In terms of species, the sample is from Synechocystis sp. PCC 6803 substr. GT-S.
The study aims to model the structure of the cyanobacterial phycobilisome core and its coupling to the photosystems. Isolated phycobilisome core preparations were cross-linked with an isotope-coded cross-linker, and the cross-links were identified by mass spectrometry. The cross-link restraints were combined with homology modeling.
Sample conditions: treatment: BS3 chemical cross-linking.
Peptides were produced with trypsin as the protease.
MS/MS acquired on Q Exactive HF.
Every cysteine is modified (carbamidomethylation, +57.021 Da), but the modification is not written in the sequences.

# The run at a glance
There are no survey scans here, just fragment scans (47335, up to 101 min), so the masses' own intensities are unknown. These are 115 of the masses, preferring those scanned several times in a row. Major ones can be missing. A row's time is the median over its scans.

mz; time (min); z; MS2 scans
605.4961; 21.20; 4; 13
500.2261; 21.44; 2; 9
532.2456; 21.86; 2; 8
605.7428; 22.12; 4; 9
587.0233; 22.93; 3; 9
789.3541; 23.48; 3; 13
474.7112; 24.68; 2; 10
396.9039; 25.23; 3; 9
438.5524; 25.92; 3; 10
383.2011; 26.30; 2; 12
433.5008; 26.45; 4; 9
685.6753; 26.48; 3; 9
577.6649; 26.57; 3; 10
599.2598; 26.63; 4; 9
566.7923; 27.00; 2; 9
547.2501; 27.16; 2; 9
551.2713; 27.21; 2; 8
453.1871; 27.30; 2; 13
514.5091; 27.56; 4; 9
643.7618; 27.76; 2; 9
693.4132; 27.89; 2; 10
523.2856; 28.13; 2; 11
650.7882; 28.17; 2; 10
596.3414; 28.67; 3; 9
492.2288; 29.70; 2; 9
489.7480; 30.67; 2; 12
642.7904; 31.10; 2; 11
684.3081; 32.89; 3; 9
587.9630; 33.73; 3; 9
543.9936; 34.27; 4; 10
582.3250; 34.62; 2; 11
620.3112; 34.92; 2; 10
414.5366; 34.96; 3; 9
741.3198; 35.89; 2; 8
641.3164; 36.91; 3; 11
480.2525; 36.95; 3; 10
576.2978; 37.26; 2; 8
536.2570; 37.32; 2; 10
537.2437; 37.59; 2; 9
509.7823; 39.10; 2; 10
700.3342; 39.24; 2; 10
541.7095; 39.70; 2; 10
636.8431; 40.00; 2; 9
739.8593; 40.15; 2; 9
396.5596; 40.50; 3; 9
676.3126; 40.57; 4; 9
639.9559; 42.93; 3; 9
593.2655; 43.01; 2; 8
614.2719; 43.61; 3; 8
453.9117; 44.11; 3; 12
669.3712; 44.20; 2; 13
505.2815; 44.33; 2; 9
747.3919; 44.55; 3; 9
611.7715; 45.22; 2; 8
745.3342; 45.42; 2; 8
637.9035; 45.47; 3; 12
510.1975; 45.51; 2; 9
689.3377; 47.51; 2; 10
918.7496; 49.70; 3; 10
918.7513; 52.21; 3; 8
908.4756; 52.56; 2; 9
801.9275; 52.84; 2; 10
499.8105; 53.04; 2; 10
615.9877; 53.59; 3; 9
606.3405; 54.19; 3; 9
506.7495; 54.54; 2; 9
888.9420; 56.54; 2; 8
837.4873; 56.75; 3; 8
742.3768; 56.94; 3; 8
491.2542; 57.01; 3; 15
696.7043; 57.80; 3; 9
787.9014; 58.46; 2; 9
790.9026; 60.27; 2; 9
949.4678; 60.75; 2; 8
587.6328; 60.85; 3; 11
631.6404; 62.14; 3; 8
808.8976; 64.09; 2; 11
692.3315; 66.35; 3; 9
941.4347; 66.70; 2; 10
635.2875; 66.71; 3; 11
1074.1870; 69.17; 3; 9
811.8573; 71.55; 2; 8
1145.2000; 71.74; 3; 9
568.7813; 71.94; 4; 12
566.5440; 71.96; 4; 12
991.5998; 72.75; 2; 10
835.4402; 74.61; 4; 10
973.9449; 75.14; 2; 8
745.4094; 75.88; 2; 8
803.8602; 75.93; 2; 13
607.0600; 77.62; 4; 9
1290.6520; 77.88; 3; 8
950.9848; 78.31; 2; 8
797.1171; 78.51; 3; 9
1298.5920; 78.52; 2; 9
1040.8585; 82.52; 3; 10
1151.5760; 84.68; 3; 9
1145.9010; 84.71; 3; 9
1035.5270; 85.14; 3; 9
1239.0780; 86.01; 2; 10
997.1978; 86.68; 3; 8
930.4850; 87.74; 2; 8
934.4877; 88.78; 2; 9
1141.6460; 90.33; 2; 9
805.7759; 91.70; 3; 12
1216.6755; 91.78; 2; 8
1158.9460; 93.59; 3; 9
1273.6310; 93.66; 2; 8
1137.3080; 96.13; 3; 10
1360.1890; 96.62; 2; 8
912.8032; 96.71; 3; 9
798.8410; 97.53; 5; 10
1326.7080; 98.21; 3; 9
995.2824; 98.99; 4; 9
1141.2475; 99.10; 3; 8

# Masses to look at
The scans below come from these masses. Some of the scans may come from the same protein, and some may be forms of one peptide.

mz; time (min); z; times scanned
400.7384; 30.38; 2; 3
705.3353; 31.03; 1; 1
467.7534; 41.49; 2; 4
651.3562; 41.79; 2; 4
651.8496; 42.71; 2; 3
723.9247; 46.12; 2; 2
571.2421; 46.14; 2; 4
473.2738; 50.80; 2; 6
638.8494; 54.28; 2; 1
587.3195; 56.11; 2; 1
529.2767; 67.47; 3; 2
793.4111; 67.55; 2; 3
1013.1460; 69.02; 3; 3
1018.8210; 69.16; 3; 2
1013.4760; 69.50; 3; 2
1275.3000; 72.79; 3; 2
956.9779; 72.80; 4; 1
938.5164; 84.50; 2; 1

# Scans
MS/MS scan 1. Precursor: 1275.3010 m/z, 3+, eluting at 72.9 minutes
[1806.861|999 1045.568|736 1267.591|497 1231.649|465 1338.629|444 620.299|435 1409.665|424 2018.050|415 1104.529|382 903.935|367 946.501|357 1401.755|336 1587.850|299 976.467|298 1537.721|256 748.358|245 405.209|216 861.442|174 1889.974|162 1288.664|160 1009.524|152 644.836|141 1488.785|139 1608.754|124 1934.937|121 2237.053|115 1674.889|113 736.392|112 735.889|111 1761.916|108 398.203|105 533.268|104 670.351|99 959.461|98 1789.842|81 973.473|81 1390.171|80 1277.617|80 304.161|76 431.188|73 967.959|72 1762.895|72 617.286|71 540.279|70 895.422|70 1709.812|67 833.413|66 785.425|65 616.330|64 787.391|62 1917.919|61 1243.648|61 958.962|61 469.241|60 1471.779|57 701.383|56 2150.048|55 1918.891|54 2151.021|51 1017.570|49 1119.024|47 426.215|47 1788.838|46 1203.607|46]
Assigned peaks: y16 (1806.861) | b9 (1045.568) | y10 (1267.591) | b10 (1231.649) | y11 (1338.629) | y5 (620.299) | y12 (1409.665) | b18 (2018.050) | y9 (1104.529) | y16++ (903.935) | b8 (946.501) | b12 (1401.755) | b14 (1587.850) | y8 (976.467) | y13 (1537.721) | y6 (748.358) | y3 (405.209) | y7 (861.442) | b17 (1889.974) | b11 (1288.664) | b18++ (1009.524) | b11++ (644.836) | b13 (1488.785) | y14 (1608.754) | y17 (1934.937) | y20 (2237.053) | b15 (1674.889) | b13-H2O++ 13C (736.392) | b13-H2O++ (735.889) | b16 (1761.916) | QPTA internal (398.203) | y4 (533.268) | b6 (670.351) | y17-H2O++ 13C (959.461) | y16-NH3 (1789.842) | y25++ (1390.171) | y2 (304.161) | SSQQ internal (431.188) | y17++ (967.959) | PTAQAA internal (540.279) | y16-NH3++ (895.422) | y15 (1709.812) | b7 (833.413) | b14-H2O++ (785.425) | b10++ (616.330) | b23++ (1243.648) | y17-H2O++ (958.962) | PTAQA internal (469.241) | b12++ (701.383) | a9 (1017.570) | y20++ (1119.024) | y16-H2O (1788.838)
Match: RPITSDYIVWGLSVSSQQPTAQAAYQDLQSQTER (near certain, 99%)
Source protein: Slr1258 protein (slr1258, P73798)

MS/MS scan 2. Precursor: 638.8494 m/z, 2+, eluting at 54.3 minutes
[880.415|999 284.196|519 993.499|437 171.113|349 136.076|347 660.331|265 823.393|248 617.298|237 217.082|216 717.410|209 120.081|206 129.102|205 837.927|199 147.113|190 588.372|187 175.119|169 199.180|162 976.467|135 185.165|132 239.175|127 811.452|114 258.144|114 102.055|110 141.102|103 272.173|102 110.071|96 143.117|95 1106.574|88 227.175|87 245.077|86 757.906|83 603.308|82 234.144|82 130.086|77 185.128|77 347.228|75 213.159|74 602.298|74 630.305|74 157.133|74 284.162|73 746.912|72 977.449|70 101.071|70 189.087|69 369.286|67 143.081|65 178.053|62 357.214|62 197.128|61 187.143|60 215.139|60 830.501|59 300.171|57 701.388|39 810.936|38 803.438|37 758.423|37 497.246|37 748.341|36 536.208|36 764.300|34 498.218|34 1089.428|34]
Assigned peaks: b3 (284.196) | y9 (993.499) | b2 (171.113) | y7 (823.393) | F immonium (120.081) | y1-H2O (129.102) | y1 (147.113) | y9-NH3 (976.467) | E immonium (102.055) | a2 (143.117) | y10 (1106.574) | y1-NH3 (130.086) | y9++ (497.246)
Match: GLIGLEAFMTPK (likely, 70%); alternatively GLILGEAFMTPK (long shot, 15%)
These differ by one swap of neighbours.
Source protein: Gamma-glutamyl phosphate reductase 2 (proA2, Q55167), if the peptide is right

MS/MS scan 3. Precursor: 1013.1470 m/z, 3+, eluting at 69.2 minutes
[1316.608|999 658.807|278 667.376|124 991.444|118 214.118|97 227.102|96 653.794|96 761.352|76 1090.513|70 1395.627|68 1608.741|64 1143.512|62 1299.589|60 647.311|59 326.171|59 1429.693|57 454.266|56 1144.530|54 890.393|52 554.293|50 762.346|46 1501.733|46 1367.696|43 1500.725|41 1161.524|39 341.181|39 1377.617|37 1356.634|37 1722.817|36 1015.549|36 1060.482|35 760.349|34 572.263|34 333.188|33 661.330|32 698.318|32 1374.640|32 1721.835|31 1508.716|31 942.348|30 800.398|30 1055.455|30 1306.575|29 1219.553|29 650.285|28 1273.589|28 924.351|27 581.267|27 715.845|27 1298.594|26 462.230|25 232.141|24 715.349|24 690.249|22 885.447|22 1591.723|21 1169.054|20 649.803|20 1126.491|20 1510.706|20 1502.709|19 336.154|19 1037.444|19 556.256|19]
Assigned peaks: y12 (1316.608) | y12++ (658.807) | b7 (667.376) | y9 (991.444) | b2 (214.118) | PE internal (227.102) | y7 (761.352) | y10 (1090.513) | b16 (1608.741) | y12-NH3 (1299.589) | y6 (647.311) | PEV internal (326.171) | y13 (1429.693) | PTAAI internal (454.266) | y8 (890.393) | b6 (554.293) | y14 13C (1501.733) | y14 (1500.725) | PTAA internal (341.181) | b14-H2O (1356.634) | y3 (333.188) | b14 (1374.640) | b17 (1721.835) | y11 (1219.553) | b13 (1273.589) | y13++ 13C (715.845) | y12-H2O (1298.594) | y4 (462.230) | y2 (232.141) | y13++ (715.349) | b9 (885.447) | b16-NH3 (1591.723) | y12-H2O++ (649.803) | TYA internal (336.154)
Match: NVPTAAISMGAMETYAIPEVTENGQETGR (near certain, 99%)
Source protein: Slr1258 protein (slr1258, P73798)

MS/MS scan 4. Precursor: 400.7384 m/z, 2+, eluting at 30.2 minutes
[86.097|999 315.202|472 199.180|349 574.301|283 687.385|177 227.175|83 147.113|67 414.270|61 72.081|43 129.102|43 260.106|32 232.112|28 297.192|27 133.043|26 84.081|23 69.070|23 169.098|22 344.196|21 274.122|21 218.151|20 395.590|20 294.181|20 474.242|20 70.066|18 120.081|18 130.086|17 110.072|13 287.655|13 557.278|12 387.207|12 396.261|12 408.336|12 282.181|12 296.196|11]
Assigned peaks: L/I immonium (86.097) | y3 (315.202) | a2 (199.180) | y5 (574.301) | y6 (687.385) | b2 (227.175) | y1 (147.113) | y4 (414.270) | V immonium (72.081) | y1-H2O (129.102) | CV internal (260.106) | CV-CO internal (232.112) | y3-H2O (297.192) | C(cam) immonium (133.043) | K-NH3 immonium (84.081) | PA internal (169.098) | y6++ (344.196) | LC internal (274.122) | y2 (218.151) | P immonium (70.066) | y1-NH3 (130.086) | y5++ (287.655) | y5-NH3 (557.278) | b3 (387.207) | y4-H2O (396.261)
Match: ILCVPAK (near certain, 99%)
Source protein: Inorganic pyrophosphatase (ppa, P80507)

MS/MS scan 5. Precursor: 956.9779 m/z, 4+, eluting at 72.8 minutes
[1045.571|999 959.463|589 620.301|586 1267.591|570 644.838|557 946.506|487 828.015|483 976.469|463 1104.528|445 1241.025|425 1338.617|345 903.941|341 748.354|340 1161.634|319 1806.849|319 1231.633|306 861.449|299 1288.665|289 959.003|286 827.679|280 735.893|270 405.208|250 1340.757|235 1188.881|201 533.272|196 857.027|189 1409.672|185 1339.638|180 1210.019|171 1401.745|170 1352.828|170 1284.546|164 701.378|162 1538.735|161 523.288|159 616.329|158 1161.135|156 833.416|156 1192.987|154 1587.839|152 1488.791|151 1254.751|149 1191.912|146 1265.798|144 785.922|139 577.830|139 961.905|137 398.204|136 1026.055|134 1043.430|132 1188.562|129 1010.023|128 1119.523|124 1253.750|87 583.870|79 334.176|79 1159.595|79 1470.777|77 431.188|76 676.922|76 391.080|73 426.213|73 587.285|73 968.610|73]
Assigned peaks: b9 (1045.571) | y17-NH3++ (959.463) | y5 (620.301) | y10 (1267.591) | b11++ (644.838) | b8 (946.506) | y8 (976.469) | y9 (1104.528) | y11 (1338.617) | y16++ (903.941) | y6 (748.354) | y16 (1806.849) | b10 (1231.633) | y7 (861.449) | b11 (1288.665) | b13-H2O++ (735.893) | y3 (405.208) | y4 (533.272) | y12 (1409.672) | b12 (1401.745) | b12++ (701.378) | b9++ (523.288) | b10++ (616.329) | b7 (833.416) | b14 (1587.839) | b13 (1488.791) | b14-NH3++ (785.922) | QPTA internal (398.204) | b13-H2O (1470.777) | SSQQ internal (431.188)
Match: RPITSDYIVWGLSVSSQQPTAQAAYQDLQSQTER isolated at M+1 (very likely, 95%)
Source protein: Slr1258 protein (slr1258, P73798)

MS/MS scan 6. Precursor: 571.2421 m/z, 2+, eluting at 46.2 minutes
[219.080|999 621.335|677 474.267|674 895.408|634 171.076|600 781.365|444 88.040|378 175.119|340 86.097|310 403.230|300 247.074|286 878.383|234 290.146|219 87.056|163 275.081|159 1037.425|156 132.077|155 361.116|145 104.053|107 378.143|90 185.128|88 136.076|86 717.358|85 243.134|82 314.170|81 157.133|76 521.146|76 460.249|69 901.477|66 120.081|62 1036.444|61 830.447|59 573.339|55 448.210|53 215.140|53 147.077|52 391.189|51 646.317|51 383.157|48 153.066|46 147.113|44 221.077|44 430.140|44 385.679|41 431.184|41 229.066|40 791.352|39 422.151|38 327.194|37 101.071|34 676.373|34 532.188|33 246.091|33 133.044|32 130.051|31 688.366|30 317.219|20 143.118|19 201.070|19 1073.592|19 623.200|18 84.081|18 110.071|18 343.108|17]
Assigned peaks: a2 (219.080) | y5 (621.335) | y4 (474.267) | y7 (895.408) | y6 (781.365) | a1 (88.040) | y1 (175.119) | L/I immonium (86.097) | y3 (403.230) | b2 (247.074) | y7-NH3 (878.383) | y2 (290.146) | N immonium (87.056) | NC internal (275.081) | b3 (361.116) | M immonium (104.053) | AL internal (185.128) | AL-CO internal (157.133) | b4 (521.146) | F immonium (120.081) | y7++ (448.210) | y6++ (391.189) | b2-H2O (229.066) | NCF internal (422.151) | MN internal (246.091) | C(cam) immonium (133.044) | b3-H2O (343.108)
Match: DMNCFALDR (near certain, 99%)
Source protein: Inorganic pyrophosphatase (ppa, P80507)

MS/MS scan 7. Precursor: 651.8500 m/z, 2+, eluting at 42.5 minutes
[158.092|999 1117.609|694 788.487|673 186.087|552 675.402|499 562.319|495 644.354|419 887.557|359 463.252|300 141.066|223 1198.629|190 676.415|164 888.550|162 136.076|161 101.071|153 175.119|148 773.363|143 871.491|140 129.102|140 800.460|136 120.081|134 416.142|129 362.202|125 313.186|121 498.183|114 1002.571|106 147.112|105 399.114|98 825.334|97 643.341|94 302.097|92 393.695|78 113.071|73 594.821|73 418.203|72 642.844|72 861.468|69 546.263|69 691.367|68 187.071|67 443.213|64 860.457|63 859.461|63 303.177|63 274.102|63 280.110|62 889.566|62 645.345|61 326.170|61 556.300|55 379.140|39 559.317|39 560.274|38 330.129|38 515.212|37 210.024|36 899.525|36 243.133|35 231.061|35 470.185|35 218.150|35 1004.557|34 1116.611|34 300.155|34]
Assigned peaks: a2 (158.092) | y11 (1117.609) | y8 (788.487) | b2 (186.087) | y7 (675.402) | y6 (562.319) | y9 (887.557) | y5 (463.252) | y1-H2O (129.102) | b4 (416.142) | y4 (362.202) | b5-NH3 (498.183) | y10 (1002.571) | y1 (147.112) | b4-NH3 (399.114) | p-NH3++ (643.341) | AN(deam)D internal (302.097) | y12++ (594.821) | p-H2O++ (642.844) | AN(deam) internal (187.071) | N(deam)DVL internal (443.213) | N(deam)DV internal (330.129) | b5 (515.212) | N(deam)D internal (231.061) | y2 (218.150)
Match: NAN(deam)DVLIVTGSAK (near certain, 99%)
Source protein: Slr1258 protein (slr1258, P73798)

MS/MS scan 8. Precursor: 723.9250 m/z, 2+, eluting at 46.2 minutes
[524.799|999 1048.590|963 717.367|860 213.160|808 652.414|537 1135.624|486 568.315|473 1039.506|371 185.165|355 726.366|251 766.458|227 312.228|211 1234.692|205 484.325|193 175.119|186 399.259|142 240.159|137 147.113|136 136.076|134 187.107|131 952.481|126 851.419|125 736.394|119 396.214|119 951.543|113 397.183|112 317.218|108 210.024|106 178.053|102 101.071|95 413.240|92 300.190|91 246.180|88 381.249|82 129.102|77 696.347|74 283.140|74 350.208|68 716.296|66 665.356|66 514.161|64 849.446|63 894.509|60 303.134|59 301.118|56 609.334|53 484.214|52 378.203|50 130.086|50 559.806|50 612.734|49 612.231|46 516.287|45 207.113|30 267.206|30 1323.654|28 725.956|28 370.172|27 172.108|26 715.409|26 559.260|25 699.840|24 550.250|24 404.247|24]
Assigned peaks: y10++ (524.799) | y10 (1048.590) | b2 (213.160) | y6 (652.414) | y11 (1135.624) | y11++ (568.315) | a2 (185.165) | y7 (766.458) | b3 (312.228) | y12 (1234.692) | y4 (484.325) | y1 (175.119) | b4 (399.259) | VS internal (187.107) | y9 (951.543) | PGQN internal (397.183) | Q immonium (101.071) | LVS internal (300.190) | b4-H2O (381.249) | PGQ internal (283.140) | y8 (894.509) | y12-NH3++ (609.334) | y11-NH3++ (559.806) | y10-NH3++ (516.287) | SPGQ internal (370.172) | p-NH3++ (715.409)
Match: VLVSPGQNPAPLVR (near certain, 99%)
Source protein: Gamma-glutamyl phosphate reductase 2 (proA2, Q55167)

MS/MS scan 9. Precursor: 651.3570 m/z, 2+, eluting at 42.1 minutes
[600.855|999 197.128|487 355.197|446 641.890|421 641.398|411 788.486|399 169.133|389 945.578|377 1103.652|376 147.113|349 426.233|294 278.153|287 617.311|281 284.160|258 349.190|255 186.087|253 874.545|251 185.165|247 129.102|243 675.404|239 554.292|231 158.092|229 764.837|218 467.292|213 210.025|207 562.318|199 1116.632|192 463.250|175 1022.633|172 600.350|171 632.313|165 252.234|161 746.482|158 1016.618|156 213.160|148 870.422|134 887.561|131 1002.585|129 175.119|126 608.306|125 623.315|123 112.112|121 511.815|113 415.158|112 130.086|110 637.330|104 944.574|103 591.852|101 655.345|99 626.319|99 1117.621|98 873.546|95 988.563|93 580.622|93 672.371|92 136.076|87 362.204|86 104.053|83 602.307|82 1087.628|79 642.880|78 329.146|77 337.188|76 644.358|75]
Compared with scan 7, the neutral mass is about 0.99 Da lighter. Recurring here: scan 7's y1, y4, y5, y6, y7, y8, y9 and y10. Shifted by that mass: that scan's b4 to 415.158, y11 to 1116.632.
Assigned peaks: y8 (788.486) | y1 (147.113) | b2 (186.087) | y1-H2O (129.102) | y7 (675.404) | a2 (158.092) | y6 (562.318) | y11 (1116.632) | y5 (463.250) | y9 (887.561) | y10 (1002.585) | b4 (415.158) | y1-NH3 (130.086) | y4 (362.204) | NDV internal (329.146)
Match: NANDVLIVTGSAK (near certain, 99%)
Source protein: Slr1258 protein (slr1258, P73798)

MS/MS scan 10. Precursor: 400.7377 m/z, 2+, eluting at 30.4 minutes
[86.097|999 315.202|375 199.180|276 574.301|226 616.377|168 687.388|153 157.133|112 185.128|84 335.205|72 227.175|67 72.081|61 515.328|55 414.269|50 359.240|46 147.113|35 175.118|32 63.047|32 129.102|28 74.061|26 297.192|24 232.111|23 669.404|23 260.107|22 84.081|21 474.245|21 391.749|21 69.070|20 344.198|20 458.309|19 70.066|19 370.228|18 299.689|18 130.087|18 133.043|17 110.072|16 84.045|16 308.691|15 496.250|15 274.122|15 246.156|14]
The same precursor as scan 4 and at about the same time. The peaks in common include scan 4's b2, y1, y3, y4, y5, y6 and y6++.
Assigned peaks: L/I immonium (86.097) | y3 (315.202) | a2 (199.180) | y5 (574.301) | y6 (687.388) | b2 (227.175) | V immonium (72.081) | y4 (414.269) | y1 (147.113) | y1-H2O (129.102) | y3-H2O (297.192) | CV-CO internal (232.111) | CV internal (260.107) | K-NH3 immonium (84.081) | y6++ (344.198) | P immonium (70.066) | y1-NH3 (130.087) | C(cam) immonium (133.043) | LC internal (274.122)
Match: ILCVPAK (near certain, 99%)
Source protein: Inorganic pyrophosphatase (ppa, P80507)

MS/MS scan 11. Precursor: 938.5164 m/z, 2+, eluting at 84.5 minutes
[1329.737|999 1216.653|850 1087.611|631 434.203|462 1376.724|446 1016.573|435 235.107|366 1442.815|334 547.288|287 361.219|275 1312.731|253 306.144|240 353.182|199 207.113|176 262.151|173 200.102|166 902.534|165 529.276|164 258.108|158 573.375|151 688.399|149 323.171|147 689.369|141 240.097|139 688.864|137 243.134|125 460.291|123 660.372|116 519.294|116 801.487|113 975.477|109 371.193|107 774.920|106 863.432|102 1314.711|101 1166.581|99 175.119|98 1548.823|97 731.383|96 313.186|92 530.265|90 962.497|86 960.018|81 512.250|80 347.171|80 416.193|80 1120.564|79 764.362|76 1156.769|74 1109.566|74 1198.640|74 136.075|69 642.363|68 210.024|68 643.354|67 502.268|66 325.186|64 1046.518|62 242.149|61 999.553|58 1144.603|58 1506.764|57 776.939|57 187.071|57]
Assigned peaks: y12 (1329.737) | y11 (1216.653) | y10 (1087.611) | b4 (434.203) | y9 (1016.573) | b2 (235.107) | y13 (1442.815) | b5 (547.288) | y3 (361.219) | b3 (306.144) | a2 (207.113) | y2 (262.151) | AQ internal (200.102) | y8 (902.534) | b5-H2O (529.276) | y5 (573.375) | y6 (688.399) | LE internal (243.134) | y4 (460.291) | b6 (660.372) | a5 (519.294) | y7 (801.487) | y1 (175.119) | AQI internal (313.186) | b5-NH3 (530.265) | FAQ internal (347.171) | b4-H2O (416.193) | y11-H2O (1198.640) | b6-H2O (642.363) | QI internal (242.149) | y9-NH3 (999.553) | y14-H2O++ (776.939)
Match: SFAQILEANTLDLVVSR (near certain, 99%)
Source protein: Gamma-glutamyl phosphate reductase 2 (proA2, Q55167)
Likely co-fragmented peptide: EQLEPLGFVVEEALM(ox)R/2 at m/z 938.48, with b2 (258.108) | b3 (371.193) | y6 (764.362) | y7 (863.432) | y8 (962.497) | y9 (1109.566) | y10 (1166.581) | y12 (1376.724)

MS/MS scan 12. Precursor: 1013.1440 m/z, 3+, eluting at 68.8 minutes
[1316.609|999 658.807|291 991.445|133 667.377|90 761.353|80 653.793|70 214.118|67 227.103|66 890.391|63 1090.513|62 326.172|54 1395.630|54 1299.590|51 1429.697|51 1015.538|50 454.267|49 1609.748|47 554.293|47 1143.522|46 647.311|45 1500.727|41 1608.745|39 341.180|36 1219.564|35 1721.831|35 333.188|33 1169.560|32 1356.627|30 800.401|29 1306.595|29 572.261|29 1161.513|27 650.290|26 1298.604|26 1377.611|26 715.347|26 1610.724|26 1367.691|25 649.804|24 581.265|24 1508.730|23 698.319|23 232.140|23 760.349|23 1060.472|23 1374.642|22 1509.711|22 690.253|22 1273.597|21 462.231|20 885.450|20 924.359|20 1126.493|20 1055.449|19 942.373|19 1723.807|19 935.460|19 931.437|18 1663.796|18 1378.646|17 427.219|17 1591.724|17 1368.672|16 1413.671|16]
The same precursor as scan 3 and at about the same time. The peaks in common include scan 3's y9, y10, y11, y12, y12++, y13, y13++ and y14.
Assigned peaks: y12 (1316.609) | y12++ (658.807) | y9 (991.445) | b7 (667.377) | y7 (761.353) | b2 (214.118) | PE internal (227.103) | y8 (890.391) | y10 (1090.513) | PEV internal (326.172) | y12-NH3 (1299.590) | y13 (1429.697) | PTAAI internal (454.267) | b16 13C (1609.748) | b6 (554.293) | y6 (647.311) | y14 (1500.727) | b16 (1608.745) | PTAA internal (341.180) | y11 (1219.564) | b17 (1721.831) | y3 (333.188) | b14-H2O (1356.627) | y12-NH3++ (650.290) | y12-H2O (1298.604) | y13++ (715.347) | y12-H2O++ (649.804) | y2 (232.140) | b14 (1374.642) | b13 (1273.597) | y4 (462.231) | b9 (885.450) | y15 (1663.796) | PEVT internal (427.219) | b16-NH3 (1591.724)
Match: NVPTAAISMGAMETYAIPEVTENGQETGR (near certain, 99%)
Source protein: Slr1258 protein (slr1258, P73798)

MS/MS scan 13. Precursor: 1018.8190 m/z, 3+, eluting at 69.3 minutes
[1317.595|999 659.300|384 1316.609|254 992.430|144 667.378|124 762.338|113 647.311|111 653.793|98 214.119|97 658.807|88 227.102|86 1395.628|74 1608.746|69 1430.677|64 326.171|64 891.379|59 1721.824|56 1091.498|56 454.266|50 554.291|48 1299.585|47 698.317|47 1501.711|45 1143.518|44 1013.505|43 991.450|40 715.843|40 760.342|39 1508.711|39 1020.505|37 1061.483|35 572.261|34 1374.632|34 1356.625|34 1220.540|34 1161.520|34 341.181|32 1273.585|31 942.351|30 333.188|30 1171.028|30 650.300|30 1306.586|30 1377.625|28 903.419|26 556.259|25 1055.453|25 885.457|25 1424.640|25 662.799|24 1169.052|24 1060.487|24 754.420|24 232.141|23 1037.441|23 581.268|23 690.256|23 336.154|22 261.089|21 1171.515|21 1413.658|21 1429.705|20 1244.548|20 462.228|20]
Compared with scan 3, this peptide measures about 17.02 Da heavier. The peaks in common include that scan's b2, b6, b7, b9, y2, y3, y4 and y6.
Assigned peaks: y12 (1317.595) | y12++ (659.300) | y9 (992.430) | b7 (667.378) | y7 (762.338) | y6 (647.311) | b2 (214.119) | PE internal (227.102) | y13 (1430.677) | PEV internal (326.171) | y8 (891.379) | y10 (1091.498) | PTAAI internal (454.266) | b6 (554.291) | y12-H2O (1299.585) | y14 (1501.711) | b12-NH3 (1143.518) | b11 (1013.505) | y13++ (715.843) | y11 (1220.540) | PTAA internal (341.181) | y3 (333.188) | y12-H2O++ (650.300) | PEVTE internal (556.259) | b9 (885.457) | y2 (232.141) | TYA internal (336.154) | y13-NH3 (1413.658) | y4 (462.228)
Match: NVPTAAISMGAM(ox)ETYAIPEVTEN(deam)GQETGR (very likely, 90%)
Source protein: Slr1258 protein (slr1258, P73798)

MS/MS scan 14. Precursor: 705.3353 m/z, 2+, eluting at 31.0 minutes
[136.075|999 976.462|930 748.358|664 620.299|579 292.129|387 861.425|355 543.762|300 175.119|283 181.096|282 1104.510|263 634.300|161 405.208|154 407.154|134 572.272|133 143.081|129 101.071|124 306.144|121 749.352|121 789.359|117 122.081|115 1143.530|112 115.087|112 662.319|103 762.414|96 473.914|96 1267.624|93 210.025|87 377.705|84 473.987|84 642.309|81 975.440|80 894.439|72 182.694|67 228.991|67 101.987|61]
Against scan 1, this peptide measures about 2414.23 Da lighter. Shared peaks include that scan's y3, y5, y6 and y8.
Assigned peaks: Y immonium (136.075) | y8 (976.462) | y6 (748.358) | y5 (620.299) | YQ internal (292.129) | y9-H2O++ (543.762) | y1 (175.119) | y10++ (634.300) | y3 (405.208) | YQD internal (407.154) | b2 (143.081) | Q immonium (101.071) | b3 (306.144) | a2 (115.087) | b6 (662.319)
Match: AAYQDLQSQTER (near certain, 99%)
Source protein: Slr1258 protein (slr1258, P73798)

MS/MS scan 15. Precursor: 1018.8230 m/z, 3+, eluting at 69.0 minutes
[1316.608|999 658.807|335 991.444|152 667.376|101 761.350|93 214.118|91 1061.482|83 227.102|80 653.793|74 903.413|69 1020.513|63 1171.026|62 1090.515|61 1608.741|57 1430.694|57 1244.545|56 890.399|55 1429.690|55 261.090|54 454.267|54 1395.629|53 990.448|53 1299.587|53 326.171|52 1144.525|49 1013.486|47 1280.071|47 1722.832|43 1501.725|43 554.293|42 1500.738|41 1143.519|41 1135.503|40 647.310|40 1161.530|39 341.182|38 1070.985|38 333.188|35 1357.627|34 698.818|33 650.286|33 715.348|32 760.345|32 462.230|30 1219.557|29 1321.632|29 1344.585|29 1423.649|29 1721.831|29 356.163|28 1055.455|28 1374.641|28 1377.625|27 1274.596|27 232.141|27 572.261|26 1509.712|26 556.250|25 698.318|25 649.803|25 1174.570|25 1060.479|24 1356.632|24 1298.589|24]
Assigned peaks: y12 (1316.608) | y12++ (658.807) | y9 (991.444) | b7 (667.376) | y7 (761.350) | b2 (214.118) | PE internal (227.102) | y10 (1090.515) | y13 13C (1430.694) | y8 (890.399) | y13 (1429.690) | ME internal (261.090) | PTAAI internal (454.267) | y12-NH3 (1299.587) | PEV internal (326.171) | b12-NH3 13C (1144.525) | b6 (554.293) | y14 (1500.738) | b12-NH3 (1143.519) | y6 (647.310) | PTAA internal (341.182) | y3 (333.188) | y13++ (715.348) | y4 (462.230) | y11 (1219.557) | y2 (232.141) | y12-H2O++ (649.803) | y12-H2O (1298.589)
Match: NVPTAAISM(ox)GAMETYAIPEVTENGQETGR isolated at M+1 (toss-up, 50%); alternatively NVPTAAISMGAM(ox)ETYAIPEVTENGQETGR isolated at M+1 (long shot, 35%)
The fragments leave the site open.
Source protein: Slr1258 protein (slr1258, P73798)

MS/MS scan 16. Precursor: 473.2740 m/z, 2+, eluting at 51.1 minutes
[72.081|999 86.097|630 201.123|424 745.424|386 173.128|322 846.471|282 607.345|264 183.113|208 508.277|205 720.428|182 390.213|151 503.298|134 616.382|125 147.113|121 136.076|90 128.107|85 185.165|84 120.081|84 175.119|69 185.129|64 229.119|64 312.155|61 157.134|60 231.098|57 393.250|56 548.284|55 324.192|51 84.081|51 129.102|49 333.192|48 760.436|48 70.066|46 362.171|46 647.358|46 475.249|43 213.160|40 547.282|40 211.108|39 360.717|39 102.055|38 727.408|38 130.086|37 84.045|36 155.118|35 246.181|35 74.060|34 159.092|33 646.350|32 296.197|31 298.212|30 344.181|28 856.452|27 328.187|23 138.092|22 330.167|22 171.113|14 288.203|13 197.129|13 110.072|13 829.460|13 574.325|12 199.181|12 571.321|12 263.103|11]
Assigned peaks: V immonium (72.081) | L/I immonium (86.097) | b2 (201.123) | y6 (745.424) | a2 (173.128) | y7 (846.471) | b2-H2O (183.113) | y3 (390.213) | y4 (503.298) | y5 (616.382) | y1 (147.113) | b3-H2O (312.155) | TE internal (231.098) | K-NH3 immonium (84.081) | y1-H2O (129.102) | y2 (333.192) | E immonium (102.055) | y6-H2O (727.408) | y1-NH3 (130.086) | E-H2O immonium (84.045) | T immonium (74.060) | W immonium (159.092) | TEI internal (344.181) | b3 (330.167) | LG internal (171.113)
Match: VTEILGWK (near certain, 99%)
Source protein: Inorganic pyrophosphatase (ppa, P80507)

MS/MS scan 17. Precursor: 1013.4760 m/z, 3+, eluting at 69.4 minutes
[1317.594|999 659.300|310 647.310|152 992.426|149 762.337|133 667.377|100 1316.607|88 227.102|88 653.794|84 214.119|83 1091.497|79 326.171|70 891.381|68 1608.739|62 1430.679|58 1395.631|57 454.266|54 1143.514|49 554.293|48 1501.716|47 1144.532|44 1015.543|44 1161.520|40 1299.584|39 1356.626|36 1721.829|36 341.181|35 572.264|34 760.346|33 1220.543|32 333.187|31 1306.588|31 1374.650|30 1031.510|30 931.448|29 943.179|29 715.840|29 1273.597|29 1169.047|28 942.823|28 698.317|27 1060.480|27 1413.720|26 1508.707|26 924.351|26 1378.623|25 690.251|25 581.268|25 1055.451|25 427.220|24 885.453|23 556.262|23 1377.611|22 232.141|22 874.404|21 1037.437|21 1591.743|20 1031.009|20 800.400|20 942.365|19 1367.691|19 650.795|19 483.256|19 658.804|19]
Against scan 3, the neutral mass is about 0.99 Da heavier. Recurring here: scan 3's b9, b13, b14, b16, b17, y2, y3 and y6. Moved by the same mass: scan 3's y7 to 762.337, y8 to 891.381, y9 to 992.426, y10 to 1091.497, y11 to 1220.543.
Assigned peaks: y12 (1317.594) | y12++ (659.300) | y6 (647.310) | y9 (992.426) | y7 (762.337) | b7 (667.377) | PE internal (227.102) | b2 (214.119) | y10 (1091.497) | PEV internal (326.171) | y8 (891.381) | b16 (1608.739) | y13 (1430.679) | PTAAI internal (454.266) | b6 (554.293) | y14 (1501.716) | y12-H2O (1299.584) | b14-H2O (1356.626) | b17 (1721.829) | PTAA internal (341.181) | y11 (1220.543) | y3 (333.187) | b14 (1374.650) | y13++ (715.840) | b13 (1273.597) | PEVT internal (427.220) | b9 (885.453) | PEVTE internal (556.262) | y2 (232.141) | y16-H2O++ (874.404) | b5 (483.256)
Match: NVPTAAISMGAMETYAIPEVTEN(deam)GQETGR (near certain, 99%)
Source protein: Slr1258 protein (slr1258, P73798)

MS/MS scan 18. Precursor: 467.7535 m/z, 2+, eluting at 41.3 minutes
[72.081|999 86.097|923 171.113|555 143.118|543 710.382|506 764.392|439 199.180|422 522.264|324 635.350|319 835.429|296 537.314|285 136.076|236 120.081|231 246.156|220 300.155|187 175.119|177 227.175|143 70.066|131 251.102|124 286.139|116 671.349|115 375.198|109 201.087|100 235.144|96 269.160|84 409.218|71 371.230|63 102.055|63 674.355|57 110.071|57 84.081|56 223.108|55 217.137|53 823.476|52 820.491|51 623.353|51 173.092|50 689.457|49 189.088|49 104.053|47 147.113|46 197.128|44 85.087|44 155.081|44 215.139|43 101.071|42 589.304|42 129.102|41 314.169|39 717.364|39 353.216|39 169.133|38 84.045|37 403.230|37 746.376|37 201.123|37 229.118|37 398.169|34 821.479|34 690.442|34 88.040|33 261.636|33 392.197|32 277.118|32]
Assigned peaks: L/I immonium (86.097) | F immonium (120.081) | y1 (175.119) | E immonium (102.055) | y6 (674.355) | E-H2O immonium (84.045) | b4 (403.230) | D immonium (88.040)
Match: IFAAEDIR (very likely, 90%)
Source protein: Aspartate-semialdehyde dehydrogenase (asd, Q55512)

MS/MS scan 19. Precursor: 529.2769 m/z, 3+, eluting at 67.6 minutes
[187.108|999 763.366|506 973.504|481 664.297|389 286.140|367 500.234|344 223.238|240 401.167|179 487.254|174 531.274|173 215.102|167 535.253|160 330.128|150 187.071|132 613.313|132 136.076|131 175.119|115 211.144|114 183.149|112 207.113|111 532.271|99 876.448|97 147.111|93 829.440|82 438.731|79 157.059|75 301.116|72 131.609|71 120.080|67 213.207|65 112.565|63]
Assigned peaks: a2 (187.108) | y6 (763.366) | y8 (973.504) | y5 (664.297) | VDA internal (286.140) | b5 (500.234) | b4 (401.167) | y8++ (487.254) | b2 (215.102) | y4 (535.253) | b3 (330.128) | DA internal (187.071) | b6 (613.313) | LP internal (211.144) | LP-CO internal (183.149) | y7 (876.448) | y1 (147.111) | y7++ (438.731)
Match: DVDAVLPLVEECVK (near certain, 99%)
Source protein: Inorganic pyrophosphatase (ppa, P80507)

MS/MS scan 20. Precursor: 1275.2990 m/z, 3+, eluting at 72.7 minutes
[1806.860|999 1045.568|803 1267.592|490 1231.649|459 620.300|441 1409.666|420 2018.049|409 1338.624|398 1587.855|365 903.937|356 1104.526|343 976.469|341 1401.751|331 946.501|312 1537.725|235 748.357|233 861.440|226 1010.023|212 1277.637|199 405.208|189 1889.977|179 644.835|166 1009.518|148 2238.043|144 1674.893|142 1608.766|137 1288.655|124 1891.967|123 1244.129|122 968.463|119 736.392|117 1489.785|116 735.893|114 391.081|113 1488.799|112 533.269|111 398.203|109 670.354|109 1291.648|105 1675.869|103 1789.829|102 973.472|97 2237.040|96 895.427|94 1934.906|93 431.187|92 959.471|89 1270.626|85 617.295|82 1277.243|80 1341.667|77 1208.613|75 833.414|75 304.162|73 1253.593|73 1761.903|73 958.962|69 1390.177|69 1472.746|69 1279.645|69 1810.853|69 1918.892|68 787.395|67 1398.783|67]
The same precursor as scan 1 and at about the same time. The peaks in common include that scan's y12, y13, y14, y16, y16++, y17, y20 and y25++.
Assigned peaks: y16 (1806.860) | b9 (1045.568) | y10 (1267.592) | b10 (1231.649) | y5 (620.300) | y12 (1409.666) | b18 (2018.049) | y11 (1338.624) | b14 (1587.855) | y16++ (903.937) | y9 (1104.526) | y8 (976.469) | b12 (1401.751) | b8 (946.501) | y13 (1537.725) | y6 (748.357) | y7 (861.440) | b18++ 13C (1010.023) | y3 (405.208) | b17 (1889.977) | b11++ (644.835) | b18++ (1009.518) | y20 13C (2238.043) | b15 (1674.893) | y14 (1608.766) | b11 (1288.655) | b13-NH3++ (736.392) | b13-H2O++ (735.893) | b13 (1488.799) | y4 (533.269) | QPTA internal (398.203) | b6 (670.354) | y16-NH3 (1789.829) | y20 (2237.040) | y16-NH3++ (895.427) | y17 (1934.906) | SSQQ internal (431.187) | y17-H2O++ 13C (959.471) | b24-NH3++ (1270.626) | b7 (833.414) | y2 (304.162) | b16 (1761.903) | y17-H2O++ (958.962) | y25++ (1390.177)
Match: RPITSDYIVWGLSVSSQQPTAQAAYQDLQSQTER (near certain, 99%)
Source protein: Slr1258 protein (slr1258, P73798)

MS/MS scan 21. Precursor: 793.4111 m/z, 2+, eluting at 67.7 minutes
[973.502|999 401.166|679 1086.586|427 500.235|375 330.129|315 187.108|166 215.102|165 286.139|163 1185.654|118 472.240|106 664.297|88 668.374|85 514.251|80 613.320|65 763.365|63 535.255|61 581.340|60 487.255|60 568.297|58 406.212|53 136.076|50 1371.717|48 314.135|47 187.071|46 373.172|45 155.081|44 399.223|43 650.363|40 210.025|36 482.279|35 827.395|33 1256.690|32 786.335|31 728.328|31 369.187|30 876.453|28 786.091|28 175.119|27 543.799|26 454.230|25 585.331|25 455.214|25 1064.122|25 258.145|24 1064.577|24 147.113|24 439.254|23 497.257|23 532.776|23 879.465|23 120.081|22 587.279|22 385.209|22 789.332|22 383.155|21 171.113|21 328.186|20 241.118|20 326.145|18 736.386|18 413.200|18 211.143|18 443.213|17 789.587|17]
Same neutral mass as scan 19, in a different charge state and at about the same time. Recurring here: that scan's b6, y1, y4, y5, y6, y7, y8 and y8++.
Assigned peaks: y8 (973.502) | b4 (401.166) | y9 (1086.586) | b5 (500.235) | b3 (330.129) | a2 (187.108) | b2 (215.102) | VDA internal (286.139) | y10 (1185.654) | a5 (472.240) | y5 (664.297) | b6 (613.320) | y6 (763.365) | y4 (535.255) | y8++ (487.255) | PLVEE internal (568.297) | y3 (406.212) | y12 (1371.717) | DA internal (187.071) | a4 (373.172) | DAVL internal (399.223) | y11 (1256.690) | PLVEEC internal (728.328) | y7 (876.453) | y9++ (543.799) | y1 (147.113) | PLVE internal (439.254) | VDAV internal (385.209) | b4-H2O (383.155) | AV internal (171.113) | LP internal (211.143)
Match: DVDAVLPLVEECVK (near certain, 99%)
Source protein: Inorganic pyrophosphatase (ppa, P80507)

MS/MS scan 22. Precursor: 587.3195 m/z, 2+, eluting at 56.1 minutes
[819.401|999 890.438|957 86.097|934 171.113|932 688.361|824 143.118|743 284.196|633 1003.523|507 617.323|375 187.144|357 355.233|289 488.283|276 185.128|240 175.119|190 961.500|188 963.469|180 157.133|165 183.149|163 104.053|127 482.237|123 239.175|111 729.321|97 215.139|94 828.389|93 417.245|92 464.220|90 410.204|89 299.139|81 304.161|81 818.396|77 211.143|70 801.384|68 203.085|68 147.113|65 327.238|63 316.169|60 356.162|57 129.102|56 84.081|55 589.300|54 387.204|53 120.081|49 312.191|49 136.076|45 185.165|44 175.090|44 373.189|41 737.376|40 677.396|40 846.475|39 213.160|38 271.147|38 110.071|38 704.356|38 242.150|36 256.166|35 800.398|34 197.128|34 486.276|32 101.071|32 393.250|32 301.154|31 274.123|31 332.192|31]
Assigned peaks: y7 (819.401) | y8 (890.438) | L/I immonium (86.097) | b2 (171.113) | y6 (688.361) | a2 (143.118) | b3 (284.196) | y9 (1003.523) | y5 (617.323) | b4 (355.233) | y4 (488.283) | LA internal (185.128) | y1 (175.119) | LA-CO internal (157.133) | M immonium (104.053) | y3 (417.245) | y7++ (410.204) | y2 (304.161) | y7-H2O (801.384) | AM internal (203.085) | a4 (327.238) | LAM internal (316.169) | LAMA internal (387.204) | VL-CO internal (185.165) | AM-CO internal (175.090) | VL internal (213.160) | b5 (486.276) | AMA internal (274.123)
Match: AVLAMAEALER (near certain, 99%)
Source protein: Gamma-glutamyl phosphate reductase 2 (proA2, Q55167)

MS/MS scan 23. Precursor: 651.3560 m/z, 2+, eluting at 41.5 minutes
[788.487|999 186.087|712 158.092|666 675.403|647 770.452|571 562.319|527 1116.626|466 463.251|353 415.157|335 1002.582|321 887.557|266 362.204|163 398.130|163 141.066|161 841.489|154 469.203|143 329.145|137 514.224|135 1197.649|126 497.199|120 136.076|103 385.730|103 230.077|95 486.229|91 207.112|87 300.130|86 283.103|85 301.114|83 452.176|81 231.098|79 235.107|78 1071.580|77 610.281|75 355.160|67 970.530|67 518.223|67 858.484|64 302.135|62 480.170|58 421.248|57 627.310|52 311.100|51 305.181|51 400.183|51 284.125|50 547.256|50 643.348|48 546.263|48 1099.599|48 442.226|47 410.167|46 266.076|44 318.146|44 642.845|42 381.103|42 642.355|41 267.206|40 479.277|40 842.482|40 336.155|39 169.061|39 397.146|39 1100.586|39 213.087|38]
Same precursor as scan 9. Shared peaks include scan 9's y4, y5, y6, y7, y8, y9, y10 and y11.
Assigned peaks: y8 (788.487) | b2 (186.087) | a2 (158.092) | y7 (675.403) | y6 (562.319) | y11 (1116.626) | y5 (463.251) | b4 (415.157) | y10 (1002.582) | y9 (887.557) | y4 (362.204) | b4-NH3 (398.130) | NDV internal (329.145) | b5 (514.224) | b5-NH3 (497.199) | ND internal (230.077) | a5 (486.229) | b3 (300.130) | b3-NH3 (283.103) | AND internal (301.114) | b6-NH3 (610.281) | b6 (627.310) | y3 (305.181) | ANDV internal (400.183) | p-NH3++ 13C (643.348) | y11-NH3 (1099.599) | NDVL internal (442.226) | p-NH3++ (642.845) | p-H2O++ (642.355) | b2-NH3 (169.061) | b4-H2O (397.146)
Match: NANDVLIVTGSAK (near certain, 99%)
Source protein: Slr1258 protein (slr1258, P73798)

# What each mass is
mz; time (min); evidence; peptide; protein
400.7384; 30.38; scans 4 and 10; ILCVPAK; ppa
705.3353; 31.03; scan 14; AAYQDLQSQTER; Slr1258 protein (P73798)
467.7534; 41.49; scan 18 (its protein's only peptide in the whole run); IFAAEDIR; asd (rests on one peptide)
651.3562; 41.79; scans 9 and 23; NANDVLIVTGSAK; Slr1258 protein (P73798)
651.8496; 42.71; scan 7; NAN(deam)DVLIVTGSAK; Slr1258 protein (P73798)
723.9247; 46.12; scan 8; VLVSPGQNPAPLVR; proA2
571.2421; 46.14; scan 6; DMNCFALDR; ppa
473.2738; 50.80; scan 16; VTEILGWK; ppa
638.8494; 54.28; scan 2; GLIGLEAFMTPK (uncertain); proA2, if the peptide is right
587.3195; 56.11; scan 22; AVLAMAEALER; proA2
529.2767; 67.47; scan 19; DVDAVLPLVEECVK; ppa
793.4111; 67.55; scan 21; DVDAVLPLVEECVK; ppa
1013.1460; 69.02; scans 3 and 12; NVPTAAISMGAMETYAIPEVTENGQETGR; Slr1258 protein (P73798)
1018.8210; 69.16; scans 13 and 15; NVPTAAISMGAM(ox)ETYAIPEVTEN(deam)GQETGR; Slr1258 protein (P73798)
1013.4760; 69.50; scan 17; NVPTAAISMGAMETYAIPEVTEN(deam)GQETGR; Slr1258 protein (P73798)
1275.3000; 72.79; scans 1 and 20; RPITSDYIVWGLSVSSQQPTAQAAYQDLQSQTER; Slr1258 protein (P73798)
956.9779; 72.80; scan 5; RPITSDYIVWGLSVSSQQPTAQAAYQDLQSQTER isolated at M+1; Slr1258 protein (P73798)
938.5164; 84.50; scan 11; SFAQILEANTLDLVVSR; proA2

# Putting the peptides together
- Scans 1, 3, 5, 7, 9, 12, 13, 14, 15, 17, 20 and 23: 4 peptides of Slr1258 protein (slr1258, P73798). These scans cover residues 42-88 and 97-125 of its 251 residues.
- Scans 4, 6, 10, 16, 19 and 21: 4 peptides of Inorganic pyrophosphatase (ppa, P80507). These scans cover residues 34-42, 104-110 and 145-166 of its 169 residues.
- Scans 8, 11 and 22: 3 peptides of Gamma-glutamyl phosphate reductase 2 (proA2, Q55167). These scans cover residues 35-62 and 267-280 of its 420 residues. Scan 2 may belong here too.